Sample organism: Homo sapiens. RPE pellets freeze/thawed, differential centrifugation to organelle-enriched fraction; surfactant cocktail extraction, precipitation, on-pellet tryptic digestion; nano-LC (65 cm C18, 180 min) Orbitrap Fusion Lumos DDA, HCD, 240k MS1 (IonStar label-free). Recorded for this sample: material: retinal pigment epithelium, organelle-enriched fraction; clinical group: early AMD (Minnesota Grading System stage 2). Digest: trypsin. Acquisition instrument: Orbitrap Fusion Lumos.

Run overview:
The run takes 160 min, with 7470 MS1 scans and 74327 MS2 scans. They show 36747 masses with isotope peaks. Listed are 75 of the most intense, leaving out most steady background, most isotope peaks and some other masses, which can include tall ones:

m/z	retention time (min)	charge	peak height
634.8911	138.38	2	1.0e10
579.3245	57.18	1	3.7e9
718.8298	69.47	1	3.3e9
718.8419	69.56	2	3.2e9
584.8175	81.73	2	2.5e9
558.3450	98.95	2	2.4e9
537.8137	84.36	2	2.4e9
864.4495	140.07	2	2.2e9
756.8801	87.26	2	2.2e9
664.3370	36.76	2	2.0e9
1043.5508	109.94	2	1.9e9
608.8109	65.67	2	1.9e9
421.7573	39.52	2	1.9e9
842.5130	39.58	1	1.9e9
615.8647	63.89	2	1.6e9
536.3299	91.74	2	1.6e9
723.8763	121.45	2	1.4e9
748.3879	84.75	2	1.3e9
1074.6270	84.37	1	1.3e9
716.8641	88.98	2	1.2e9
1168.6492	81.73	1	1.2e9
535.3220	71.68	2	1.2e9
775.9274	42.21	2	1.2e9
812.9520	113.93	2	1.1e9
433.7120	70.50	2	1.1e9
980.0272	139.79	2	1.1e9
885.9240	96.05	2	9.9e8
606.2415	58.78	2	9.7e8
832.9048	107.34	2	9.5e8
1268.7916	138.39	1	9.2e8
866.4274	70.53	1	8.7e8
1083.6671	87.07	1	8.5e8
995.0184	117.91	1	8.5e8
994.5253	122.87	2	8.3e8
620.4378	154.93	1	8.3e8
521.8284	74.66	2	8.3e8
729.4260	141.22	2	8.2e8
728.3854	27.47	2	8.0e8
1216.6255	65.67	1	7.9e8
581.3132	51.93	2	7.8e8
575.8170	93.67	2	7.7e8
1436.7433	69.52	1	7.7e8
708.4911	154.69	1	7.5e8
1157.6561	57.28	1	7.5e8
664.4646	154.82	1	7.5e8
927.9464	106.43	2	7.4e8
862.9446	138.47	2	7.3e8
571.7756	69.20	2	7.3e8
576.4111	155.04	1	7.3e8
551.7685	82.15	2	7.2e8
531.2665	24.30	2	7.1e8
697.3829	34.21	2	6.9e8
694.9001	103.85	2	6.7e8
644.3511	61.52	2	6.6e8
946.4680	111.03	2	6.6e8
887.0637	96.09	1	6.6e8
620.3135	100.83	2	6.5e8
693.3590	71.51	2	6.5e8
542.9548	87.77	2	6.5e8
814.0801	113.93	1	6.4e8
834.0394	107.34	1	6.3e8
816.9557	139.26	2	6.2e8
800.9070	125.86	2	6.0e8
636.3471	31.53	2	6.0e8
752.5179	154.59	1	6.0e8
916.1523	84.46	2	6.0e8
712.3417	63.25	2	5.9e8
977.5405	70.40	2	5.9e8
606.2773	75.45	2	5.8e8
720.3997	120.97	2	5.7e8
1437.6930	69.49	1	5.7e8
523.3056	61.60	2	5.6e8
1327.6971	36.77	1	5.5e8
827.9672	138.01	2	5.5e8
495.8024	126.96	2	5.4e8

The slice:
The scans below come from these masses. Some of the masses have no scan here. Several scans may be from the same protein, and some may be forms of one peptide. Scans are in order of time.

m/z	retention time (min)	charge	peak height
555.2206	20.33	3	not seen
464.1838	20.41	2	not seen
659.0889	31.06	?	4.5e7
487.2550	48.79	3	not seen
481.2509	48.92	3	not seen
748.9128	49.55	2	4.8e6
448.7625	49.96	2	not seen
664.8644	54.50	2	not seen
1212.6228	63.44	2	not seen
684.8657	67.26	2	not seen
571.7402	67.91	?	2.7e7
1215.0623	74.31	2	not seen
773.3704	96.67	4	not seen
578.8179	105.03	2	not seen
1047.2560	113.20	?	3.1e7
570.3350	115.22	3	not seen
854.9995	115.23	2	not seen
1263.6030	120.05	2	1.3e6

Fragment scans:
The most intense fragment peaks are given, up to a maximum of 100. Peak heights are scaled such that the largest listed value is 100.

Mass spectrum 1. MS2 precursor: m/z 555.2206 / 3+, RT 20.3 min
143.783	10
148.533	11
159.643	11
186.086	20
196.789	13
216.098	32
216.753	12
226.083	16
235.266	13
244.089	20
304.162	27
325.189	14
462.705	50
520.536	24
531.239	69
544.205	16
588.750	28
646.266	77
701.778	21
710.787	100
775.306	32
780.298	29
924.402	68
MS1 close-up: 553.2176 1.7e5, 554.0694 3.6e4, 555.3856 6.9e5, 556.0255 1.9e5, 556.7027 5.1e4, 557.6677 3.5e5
Peptide call: no confident match

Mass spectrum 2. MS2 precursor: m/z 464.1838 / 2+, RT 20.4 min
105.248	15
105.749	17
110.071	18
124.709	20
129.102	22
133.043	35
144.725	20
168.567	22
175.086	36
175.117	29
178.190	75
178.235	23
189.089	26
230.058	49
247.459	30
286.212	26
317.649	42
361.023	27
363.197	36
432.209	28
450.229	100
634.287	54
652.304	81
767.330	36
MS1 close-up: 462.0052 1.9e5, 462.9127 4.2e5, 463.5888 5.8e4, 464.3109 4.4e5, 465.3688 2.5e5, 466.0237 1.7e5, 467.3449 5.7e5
Peptide call: C(cam)DESNFR, probability 0.95
Protein: Death effector domain-containing protein (DEDD, O75618)
Assignments:
133.04 → a1+
175.12 → y1+
317.65 → y5-H2O++
634.29 → y5-H2O+
652.30 → y5+
767.33 → y6+

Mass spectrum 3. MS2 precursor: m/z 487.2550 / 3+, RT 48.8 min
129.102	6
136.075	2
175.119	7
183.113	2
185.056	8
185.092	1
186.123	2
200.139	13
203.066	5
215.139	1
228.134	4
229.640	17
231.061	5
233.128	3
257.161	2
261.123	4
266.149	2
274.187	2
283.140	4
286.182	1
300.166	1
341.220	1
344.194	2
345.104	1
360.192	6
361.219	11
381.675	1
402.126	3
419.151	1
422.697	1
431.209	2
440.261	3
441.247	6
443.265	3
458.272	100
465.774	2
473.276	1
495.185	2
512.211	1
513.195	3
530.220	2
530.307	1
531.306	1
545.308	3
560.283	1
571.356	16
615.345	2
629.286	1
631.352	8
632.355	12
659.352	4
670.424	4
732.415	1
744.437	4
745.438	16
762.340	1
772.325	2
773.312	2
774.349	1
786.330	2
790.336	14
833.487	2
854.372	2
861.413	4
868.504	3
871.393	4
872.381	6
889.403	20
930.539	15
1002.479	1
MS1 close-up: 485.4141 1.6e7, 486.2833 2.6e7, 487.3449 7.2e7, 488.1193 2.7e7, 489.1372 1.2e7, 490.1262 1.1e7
Peptide call: DDNGKPYVLPSVR, probability 0.99
Protein: Aspartate aminotransferase, mitochondrial (GOT2, P00505)
Assignments:
136.08 → immonium Y
175.12 → y1+
185.09 → int(PS)
186.12 → int(GK)
203.07 → a2+
229.64 → y4++
231.06 → b2+
233.13 → int(PY-CO)
257.16 → y2-NH3+
261.12 → int(PY)
274.19 → y2+
286.18 → y5++
300.17 → int(NGK)
344.19 → y3-NH3+
345.10 → b3+
360.19 → int(PYV)
361.22 → y3+
402.13 → b4+
440.26 → y4-H2O+
441.25 → y4-NH3+
458.27 → y4+
465.77 → y8++
473.28 → int(PYVL)
512.21 → b5-H2O+
513.20 → b5-NH3+
530.22 → b5+
571.36 → y5+
670.42 → y6+
762.34 → a7+
772.33 → b7-H2O+
773.31 → b7-NH3+
790.34 → b7+
833.49 → y7+
861.41 → a8+
871.39 → b8-H2O+
872.38 → b8-NH3+
889.40 → b8+
930.54 → y8+
1002.48 → b9+
Likely interfering peptide: NLITNLQR, charge 2, m/z 486.28; its peaks: b2+ 228.13, b3+ 341.22, y4+ 530.31, y5+ 631.35, y6+ 744.44

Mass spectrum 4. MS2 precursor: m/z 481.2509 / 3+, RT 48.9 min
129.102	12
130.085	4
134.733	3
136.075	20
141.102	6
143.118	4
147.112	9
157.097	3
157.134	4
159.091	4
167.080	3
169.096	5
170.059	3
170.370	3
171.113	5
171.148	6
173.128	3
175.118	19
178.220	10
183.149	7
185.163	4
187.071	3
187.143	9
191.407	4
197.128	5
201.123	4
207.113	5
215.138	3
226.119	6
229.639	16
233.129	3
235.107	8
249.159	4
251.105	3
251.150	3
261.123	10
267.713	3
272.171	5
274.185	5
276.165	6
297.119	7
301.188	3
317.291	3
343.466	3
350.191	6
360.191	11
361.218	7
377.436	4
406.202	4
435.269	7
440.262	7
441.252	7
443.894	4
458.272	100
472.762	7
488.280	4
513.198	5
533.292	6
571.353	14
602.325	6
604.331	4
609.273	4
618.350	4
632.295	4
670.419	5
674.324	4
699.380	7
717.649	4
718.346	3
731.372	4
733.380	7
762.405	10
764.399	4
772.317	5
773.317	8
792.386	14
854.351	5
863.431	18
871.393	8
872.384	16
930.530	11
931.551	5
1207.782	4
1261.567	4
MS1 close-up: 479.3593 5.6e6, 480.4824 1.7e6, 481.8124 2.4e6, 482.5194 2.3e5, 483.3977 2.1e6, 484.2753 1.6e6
Peptide call: D(-h2o)DNGKPYVLPSVR, probability 0.45; DD(-h2o)NGKPYVLPSVR, probability 0.45
Protein: Aspartate aminotransferase, mitochondrial (GOT2, P00505)
Assignments (best match):
136.08 → immonium Y
175.12 → y1+
229.64 → y4++
274.19 → y2+
360.19 → int(PYV)
361.22 → y3+
440.26 → y4-H2O+
441.25 → y4-NH3+
458.27 → y4+
571.35 → y5+
609.27 → b6+
670.42 → y6+
772.32 → b7+
854.35 → b8-NH3+
871.39 → b8+
930.53 → y8+

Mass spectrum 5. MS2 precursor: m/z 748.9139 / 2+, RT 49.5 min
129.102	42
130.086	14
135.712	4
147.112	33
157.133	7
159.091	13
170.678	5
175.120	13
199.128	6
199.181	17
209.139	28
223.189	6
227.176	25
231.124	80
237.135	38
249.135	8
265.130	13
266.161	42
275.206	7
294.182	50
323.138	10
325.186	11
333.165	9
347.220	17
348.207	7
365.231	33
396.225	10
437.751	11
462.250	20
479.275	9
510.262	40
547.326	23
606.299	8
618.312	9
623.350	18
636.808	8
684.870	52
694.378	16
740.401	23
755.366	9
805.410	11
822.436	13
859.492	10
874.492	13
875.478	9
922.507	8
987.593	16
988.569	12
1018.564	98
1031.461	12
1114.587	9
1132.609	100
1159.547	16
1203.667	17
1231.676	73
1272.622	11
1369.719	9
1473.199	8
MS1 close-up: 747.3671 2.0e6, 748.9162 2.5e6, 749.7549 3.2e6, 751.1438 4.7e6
Peptide call: KHVNPVQALSEFK, probability 0.99
Protein: Catenin alpha-1 (CTNNA1, P35221)
Assignments:
129.10 → y1-H2O+
130.09 → y1-NH3+
147.11 → y1+
209.14 → int(HV-CO)
237.14 → int(HV)
249.14 → b2-NH3+
266.16 → b2+
294.18 → y2+
325.19 → int(PVQ)
347.22 → b3-H2O+
348.21 → b3-NH3+
365.23 → b3+
396.23 → int(PVQA)
437.75 → b8++
462.25 → b4-NH3+
479.28 → b4+
510.26 → y4+
623.35 → y5+
684.87 → y12++
694.38 → y6+
740.40 → precursor-NH3++
805.41 → y7-NH3+
822.44 → y7+
874.49 → b8+
987.59 → b9+
1018.56 → y9+
1114.59 → y10-H2O+
1132.61 → y10+
1203.67 → b11+
1231.68 → y11+

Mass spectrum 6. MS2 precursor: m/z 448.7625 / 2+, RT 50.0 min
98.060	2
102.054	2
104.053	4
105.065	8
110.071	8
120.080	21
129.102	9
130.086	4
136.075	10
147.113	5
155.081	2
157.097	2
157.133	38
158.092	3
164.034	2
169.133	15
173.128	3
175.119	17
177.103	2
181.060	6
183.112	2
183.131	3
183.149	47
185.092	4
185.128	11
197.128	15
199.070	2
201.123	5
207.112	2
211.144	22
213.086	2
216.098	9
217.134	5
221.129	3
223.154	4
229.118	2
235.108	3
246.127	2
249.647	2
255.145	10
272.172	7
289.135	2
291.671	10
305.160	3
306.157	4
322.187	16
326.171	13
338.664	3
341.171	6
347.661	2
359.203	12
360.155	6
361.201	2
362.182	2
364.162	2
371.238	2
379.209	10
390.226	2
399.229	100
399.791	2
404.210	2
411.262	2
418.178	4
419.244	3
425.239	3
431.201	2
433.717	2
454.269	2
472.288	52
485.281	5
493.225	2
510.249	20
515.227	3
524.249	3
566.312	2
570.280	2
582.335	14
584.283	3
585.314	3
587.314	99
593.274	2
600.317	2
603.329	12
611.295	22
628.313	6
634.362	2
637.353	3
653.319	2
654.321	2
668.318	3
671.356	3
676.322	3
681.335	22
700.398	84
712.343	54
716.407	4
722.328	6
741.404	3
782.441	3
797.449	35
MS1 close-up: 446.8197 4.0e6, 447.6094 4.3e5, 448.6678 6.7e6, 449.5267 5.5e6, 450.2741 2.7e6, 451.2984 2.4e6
Peptide call: VPLDLSPR, probability 0.99
Protein: E3 ubiquitin-protein ligase AMFR (AMFR, Q9UKV5)
Assignments:
157.10 → int(SP-CO)
158.09 → y1-NH3+
169.13 → a2+
173.13 → int(LS-CO)
175.12 → y1+
183.11 → int(LS-H2O)
183.15 → int(PL-CO)
185.09 → int(SP)
197.13 → b2+
201.12 → int(LS)
211.14 → int(PL)
229.12 → int(LD)
255.15 → y2-NH3+
272.17 → y2+
326.17 → int(PLD)
359.20 → y3+
390.23 → y7-H2O++
399.23 → y7++
425.24 → b4+
472.29 → y4+
587.31 → y5+
700.40 → y6+
797.45 → y7+

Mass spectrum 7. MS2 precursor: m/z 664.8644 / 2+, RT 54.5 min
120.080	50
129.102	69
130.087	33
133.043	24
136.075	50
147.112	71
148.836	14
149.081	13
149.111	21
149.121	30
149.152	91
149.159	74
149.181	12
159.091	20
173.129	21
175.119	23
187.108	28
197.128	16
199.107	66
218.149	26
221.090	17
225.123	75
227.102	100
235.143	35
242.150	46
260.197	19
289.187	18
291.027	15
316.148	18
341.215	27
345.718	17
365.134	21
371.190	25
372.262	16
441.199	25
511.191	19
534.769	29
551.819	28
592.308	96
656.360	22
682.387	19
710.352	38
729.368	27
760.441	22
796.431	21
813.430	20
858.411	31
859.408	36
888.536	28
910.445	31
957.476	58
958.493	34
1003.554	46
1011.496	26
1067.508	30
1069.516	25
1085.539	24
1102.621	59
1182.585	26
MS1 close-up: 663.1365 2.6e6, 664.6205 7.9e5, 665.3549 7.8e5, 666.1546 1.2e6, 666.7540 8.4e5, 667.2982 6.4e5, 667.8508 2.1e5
Peptide call: PEVDKLNIMAAK, probability 0.99
Protein: Catenin alpha-1 (CTNNA1, P35221)
Assignments:
129.10 → y1-H2O+
130.09 → y1-NH3+
147.11 → y1+
199.11 → a2+
218.15 → y2+
227.10 → b2+
289.19 → y3+
441.20 → b4+
551.82 → y10++
656.36 → precursor-NH3++
682.39 → b6+
760.44 → y7+
796.43 → b7+
888.54 → y8+
1003.55 → y9+
1102.62 → y10+

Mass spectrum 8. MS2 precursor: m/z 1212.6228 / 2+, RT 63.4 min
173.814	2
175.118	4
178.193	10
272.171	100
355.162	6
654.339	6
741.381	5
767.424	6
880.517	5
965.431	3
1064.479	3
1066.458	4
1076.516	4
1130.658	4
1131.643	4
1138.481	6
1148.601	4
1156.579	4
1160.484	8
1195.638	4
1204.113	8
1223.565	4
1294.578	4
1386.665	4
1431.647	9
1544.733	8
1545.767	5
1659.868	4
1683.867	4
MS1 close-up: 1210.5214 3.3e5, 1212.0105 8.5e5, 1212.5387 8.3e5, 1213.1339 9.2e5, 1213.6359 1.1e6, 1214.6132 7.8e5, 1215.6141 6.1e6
Peptide call: IPEQSVLLLHAC(cam)AHNPTGVDPR, probability 0.90
Protein: Aspartate aminotransferase, mitochondrial (GOT2, P00505)
Assignments:
175.12 → y1+
272.17 → y2+
355.16 → int(PEQ)
654.34 → b6+
741.38 → y7+
767.42 → b7+
880.52 → b8+
1130.66 → b10+
1204.11 → precursor-NH3++
1223.57 → y11+
1294.58 → y12+
1431.65 → y13+
1544.73 → y14+
1683.87 → b15+

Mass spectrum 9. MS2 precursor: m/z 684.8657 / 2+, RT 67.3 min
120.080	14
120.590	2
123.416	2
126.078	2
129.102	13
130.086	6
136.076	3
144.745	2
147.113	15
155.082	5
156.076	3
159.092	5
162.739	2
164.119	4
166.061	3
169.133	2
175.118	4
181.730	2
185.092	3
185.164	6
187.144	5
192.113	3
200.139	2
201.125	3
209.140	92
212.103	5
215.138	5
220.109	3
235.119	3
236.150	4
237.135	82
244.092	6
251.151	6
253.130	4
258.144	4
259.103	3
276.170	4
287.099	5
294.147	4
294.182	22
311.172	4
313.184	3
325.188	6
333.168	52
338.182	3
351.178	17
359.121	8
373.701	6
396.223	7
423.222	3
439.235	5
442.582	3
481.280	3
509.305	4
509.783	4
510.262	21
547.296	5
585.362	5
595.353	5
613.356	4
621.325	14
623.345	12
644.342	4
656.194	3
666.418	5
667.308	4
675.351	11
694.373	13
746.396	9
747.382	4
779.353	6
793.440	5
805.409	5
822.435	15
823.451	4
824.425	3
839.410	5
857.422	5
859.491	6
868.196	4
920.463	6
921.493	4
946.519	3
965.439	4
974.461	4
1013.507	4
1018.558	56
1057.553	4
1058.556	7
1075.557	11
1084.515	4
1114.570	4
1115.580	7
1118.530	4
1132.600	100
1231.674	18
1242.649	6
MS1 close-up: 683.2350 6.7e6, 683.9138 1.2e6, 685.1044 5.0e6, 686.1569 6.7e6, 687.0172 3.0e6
Against scan 5, this peptide measures about 128.10 Da lighter. The peaks in common include that scan's y2+, y4+, y5+, y6+, y7+, y9+, y10+ and y11+. Shifted by that mass, divided by the ion's charge: scan 5's b3+ to 237.14 (b2+ here), b4+ to 351.18 (b3+ here), b8+ to 746.40 (b7+ here), b8++ to 373.70 (b7++ here), b9+ to 859.49 (b8+ here).
Peptide call: HVNPVQALSEFK, probability 0.99
Protein: Catenin alpha-1 (CTNNA1, P35221)
Assignments:
120.08 → immonium F
129.10 → y1-H2O+
130.09 → y1-NH3+
147.11 → y1+
201.13 → int(LS)
209.14 → a2+
212.10 → int(NP)
237.14 → b2+
276.17 → y2-H2O+
294.18 → y2+
311.17 → int(VNP)
325.19 → int(PVQ)
333.17 → b3-H2O+
338.18 → b6++
351.18 → b3+
373.70 → b7++
396.22 → int(PVQA)
423.22 → y3+
509.31 → int(PVQAL)
509.78 → y9++
510.26 → y4+
547.30 → b5+
623.35 → y5+
675.35 → b6+
694.37 → y6+
746.40 → b7+
805.41 → y7-NH3+
822.44 → y7+
859.49 → b8+
921.49 → y8+
946.52 → b9+
1018.56 → y9+
1057.55 → b10-H2O+
1075.56 → b10+
1115.58 → y10-NH3+
1132.60 → y10+
1231.67 → y11+

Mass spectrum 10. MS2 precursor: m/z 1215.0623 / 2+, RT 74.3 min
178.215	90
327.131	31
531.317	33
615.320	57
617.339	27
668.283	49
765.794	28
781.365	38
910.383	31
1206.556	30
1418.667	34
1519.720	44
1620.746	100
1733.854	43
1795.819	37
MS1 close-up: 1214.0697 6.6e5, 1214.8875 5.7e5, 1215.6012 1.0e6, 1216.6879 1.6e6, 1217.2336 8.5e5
Peptide call: YYTMHLTTLC(cam)NTSLDNPTQR, probability 0.90
Protein: ATP synthase mitochondrial F1 complex assembly factor 2 (ATPAF2, Q8N5M1)
Assignments:
327.13 → b2+
615.32 → y5+
1206.56 → precursor-NH3++
1418.67 → y12+
1519.72 → y13+
1620.75 → y14+
1733.85 → y15+

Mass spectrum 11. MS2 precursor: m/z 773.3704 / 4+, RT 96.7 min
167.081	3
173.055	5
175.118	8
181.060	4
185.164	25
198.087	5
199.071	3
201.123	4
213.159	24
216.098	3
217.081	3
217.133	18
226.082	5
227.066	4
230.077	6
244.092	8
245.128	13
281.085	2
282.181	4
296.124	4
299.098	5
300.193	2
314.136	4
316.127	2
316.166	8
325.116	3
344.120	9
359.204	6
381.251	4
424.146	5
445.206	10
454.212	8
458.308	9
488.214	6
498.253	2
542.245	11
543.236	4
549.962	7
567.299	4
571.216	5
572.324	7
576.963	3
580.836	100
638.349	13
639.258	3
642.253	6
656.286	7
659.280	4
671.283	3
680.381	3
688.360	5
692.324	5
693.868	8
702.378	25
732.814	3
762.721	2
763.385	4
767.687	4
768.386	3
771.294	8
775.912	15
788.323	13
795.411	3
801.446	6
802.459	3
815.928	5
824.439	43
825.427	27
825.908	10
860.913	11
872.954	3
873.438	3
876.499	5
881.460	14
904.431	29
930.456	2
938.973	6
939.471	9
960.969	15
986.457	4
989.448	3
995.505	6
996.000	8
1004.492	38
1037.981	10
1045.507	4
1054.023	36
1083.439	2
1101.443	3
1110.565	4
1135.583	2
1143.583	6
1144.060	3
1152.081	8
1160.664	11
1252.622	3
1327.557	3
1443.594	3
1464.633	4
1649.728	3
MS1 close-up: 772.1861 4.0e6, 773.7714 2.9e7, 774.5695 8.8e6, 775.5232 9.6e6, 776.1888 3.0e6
Peptide call: DGGNPFAEPSELDNPFQDPAVIQHRPSR, probability 0.99
Protein: Secretory carrier-associated membrane protein 3 (SCAMP3, O14828)
Assignments:
173.06 → b2+
175.12 → y1+
185.16 → int(VI-CO)
199.07 → int(SE-H2O)
213.16 → int(VI)
216.10 → int(QD-CO)
217.08 → int(SE)
217.13 → int(PF-CO)
230.08 → b3+
244.09 → int(QD)
245.13 → int(PF)
296.12 → int(EPS-H2O)
314.14 → int(EPS)
316.13 → a4+
316.17 → int(PFA)
344.12 → b4+
359.20 → y3+
381.25 → int(PAVI)
424.15 → b5-NH3+
445.21 → int(PFAE)
488.21 → int(PFQD)
542.25 → int(PSELD)
549.96 → y14+++
571.22 → b6-NH3+
572.32 → y10-NH3++
580.84 → y10++
638.35 → y11++
642.25 → b7-NH3+
656.29 → int(PSELDN)
659.28 → b7+
693.87 → y12-NH3++
702.38 → y12++
768.39 → y20+++
771.29 → b8-NH3+
775.91 → y13++
788.32 → b8+
815.93 → y14-NH3++
824.44 → y14++
872.95 → y15-NH3++
881.46 → y15++
930.46 → y16-NH3++
938.97 → y16++
939.47 → y16++ isotope
1083.44 → b11-H2O+
1101.44 → b11+
1152.08 → y20++
1160.66 → y10+
1443.59 → b14+

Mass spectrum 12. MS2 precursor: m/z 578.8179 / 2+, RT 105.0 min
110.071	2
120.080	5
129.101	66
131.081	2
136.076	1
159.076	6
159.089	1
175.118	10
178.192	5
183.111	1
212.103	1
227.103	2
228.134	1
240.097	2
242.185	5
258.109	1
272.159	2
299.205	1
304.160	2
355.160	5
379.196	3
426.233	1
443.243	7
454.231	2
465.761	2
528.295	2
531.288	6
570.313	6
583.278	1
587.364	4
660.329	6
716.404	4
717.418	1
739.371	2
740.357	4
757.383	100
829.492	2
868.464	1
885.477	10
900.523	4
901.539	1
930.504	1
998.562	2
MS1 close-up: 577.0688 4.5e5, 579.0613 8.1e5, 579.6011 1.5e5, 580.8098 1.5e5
Peptide call: TGLKPEQVER, probability 0.99
Protein: Aspartate aminotransferase, mitochondrial (GOT2, P00505)
Assignments:
131.08 → a2+
159.08 → b2+
175.12 → y1+
227.10 → int(PE)
228.13 → int(QV)
240.10 → int(EQ-H2O)
242.19 → int(LK)
258.11 → int(EQ)
272.16 → b3+
299.21 → int(GLK)
304.16 → y2+
355.16 → int(PEQ)
379.20 → y6++
443.24 → y7++
454.23 → int(PEQV)
528.30 → y9++
531.29 → y4+
660.33 → y5+
739.37 → y6-H2O+
740.36 → y6-NH3+
757.38 → y6+
885.48 → y7+
998.56 → y8+

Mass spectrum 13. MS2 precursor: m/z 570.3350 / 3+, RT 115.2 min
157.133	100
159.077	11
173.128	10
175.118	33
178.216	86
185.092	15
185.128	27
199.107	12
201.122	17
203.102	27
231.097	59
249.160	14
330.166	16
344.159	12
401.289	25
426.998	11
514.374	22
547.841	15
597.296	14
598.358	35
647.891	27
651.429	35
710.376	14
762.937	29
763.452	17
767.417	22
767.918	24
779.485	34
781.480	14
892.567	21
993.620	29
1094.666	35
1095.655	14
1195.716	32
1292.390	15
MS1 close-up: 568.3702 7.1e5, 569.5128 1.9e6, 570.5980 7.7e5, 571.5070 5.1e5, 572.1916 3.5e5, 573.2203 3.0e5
Peptide call: AITEVTTTLQHILIR, probability 0.99
Protein: FERM, ARHGEF and pleckstrin domain-containing protein 2 (FARP2, O94887)
Assignments:
157.13 → a2+
173.13 → int(VT-CO)
175.12 → y1+
185.09 → int(TT-H2O)
185.13 → b2+
201.12 → int(VT)
203.10 → int(TT)
231.10 → int(TE)
330.17 → int(TEV)
401.29 → y3+
514.37 → y4+
547.84 → y9++
598.36 → y10++
647.89 → y11++
651.43 → y5+
762.94 → y13++
779.49 → y6+
892.57 → y7+
993.62 → y8+
1094.67 → y9+
1195.72 → y10+

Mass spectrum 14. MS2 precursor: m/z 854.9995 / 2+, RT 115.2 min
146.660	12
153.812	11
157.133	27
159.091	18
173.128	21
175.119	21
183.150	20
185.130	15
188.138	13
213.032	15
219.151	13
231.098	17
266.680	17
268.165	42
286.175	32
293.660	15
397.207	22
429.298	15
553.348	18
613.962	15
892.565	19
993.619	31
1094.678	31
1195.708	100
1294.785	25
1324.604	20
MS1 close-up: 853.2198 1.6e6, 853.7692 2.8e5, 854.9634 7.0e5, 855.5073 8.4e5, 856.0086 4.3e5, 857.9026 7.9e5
Same neutral mass as scan 13, at another charge and at about the same time. The peaks in common include that scan's b2+, y1+, y7+, y8+, y9+ and y10+.
Peptide call: AITEVTTTLQHILIR, probability 0.99
Protein: FERM, ARHGEF and pleckstrin domain-containing protein 2 (FARP2, O94887)
Assignments:
157.13 → a2+
175.12 → y1+
185.13 → b2+
231.10 → int(TE)
268.17 → b3-H2O+
286.18 → b3+
397.21 → b4-H2O+
892.57 → y7+
993.62 → y8+
1094.68 → y9+
1195.71 → y10+
1294.79 → y11+

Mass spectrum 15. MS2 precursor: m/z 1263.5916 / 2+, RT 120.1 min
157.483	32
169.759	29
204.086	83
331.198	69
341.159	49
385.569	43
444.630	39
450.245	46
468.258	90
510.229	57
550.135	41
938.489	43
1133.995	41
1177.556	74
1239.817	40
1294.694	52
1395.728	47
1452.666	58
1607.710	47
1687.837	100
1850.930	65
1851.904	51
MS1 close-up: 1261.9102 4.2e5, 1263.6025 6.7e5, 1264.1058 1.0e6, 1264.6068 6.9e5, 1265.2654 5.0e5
Peptide call: GDGPWYYYETIDKELIDHSPK, probability 0.90
Protein: NADH dehydrogenase [ubiquinone] 1 beta subcomplex subunit 5, mitochondrial (NDUFB5, O43674)
Assignments:
331.20 → y3+
341.16 → int(GPW)
450.25 → y4-H2O+
468.26 → y4+
938.49 → y8+
1177.56 → y19++
1294.69 → y11+
1395.73 → y12+
1687.84 → y14+
1850.93 → y15+

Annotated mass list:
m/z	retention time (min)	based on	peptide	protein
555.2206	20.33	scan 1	unknown	-
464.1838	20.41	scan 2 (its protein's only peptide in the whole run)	C(cam)DESNFR	DEDD (rests on one peptide)
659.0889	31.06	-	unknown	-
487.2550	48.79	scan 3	DDNGKPYVLPSVR	GOT2
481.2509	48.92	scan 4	D(-h2o)DNGKPYVLPSVR (site uncertain)	GOT2
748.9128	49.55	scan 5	KHVNPVQALSEFK	CTNNA1
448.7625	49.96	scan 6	VPLDLSPR	AMFR
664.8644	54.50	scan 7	PEVDKLNIMAAK	CTNNA1
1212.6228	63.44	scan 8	IPEQSVLLLHAC(cam)AHNPTGVDPR	GOT2
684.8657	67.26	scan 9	HVNPVQALSEFK	CTNNA1
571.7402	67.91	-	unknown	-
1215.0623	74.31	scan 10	YYTMHLTTLC(cam)NTSLDNPTQR	ATPAF2
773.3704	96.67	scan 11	DGGNPFAEPSELDNPFQDPAVIQHRPSR	SCAMP3
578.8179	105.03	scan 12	TGLKPEQVER	GOT2
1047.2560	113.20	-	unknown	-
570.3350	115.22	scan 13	AITEVTTTLQHILIR	FARP2
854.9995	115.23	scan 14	AITEVTTTLQHILIR	FARP2
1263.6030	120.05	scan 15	GDGPWYYYETIDKELIDHSPK	NDUFB5

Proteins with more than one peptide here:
- Scans 3, 4, 8 and 12: 3 peptides of Aspartate aminotransferase, mitochondrial (GOT2, P00505). These scans cover residues 69-81, 201-222 and 384-393 of its 430 residues.
- Scans 5, 7 and 9: 3 peptides of Catenin alpha-1 (CTNNA1, P35221). These scans cover residues 182-193 and 889-901 of its 906 residues.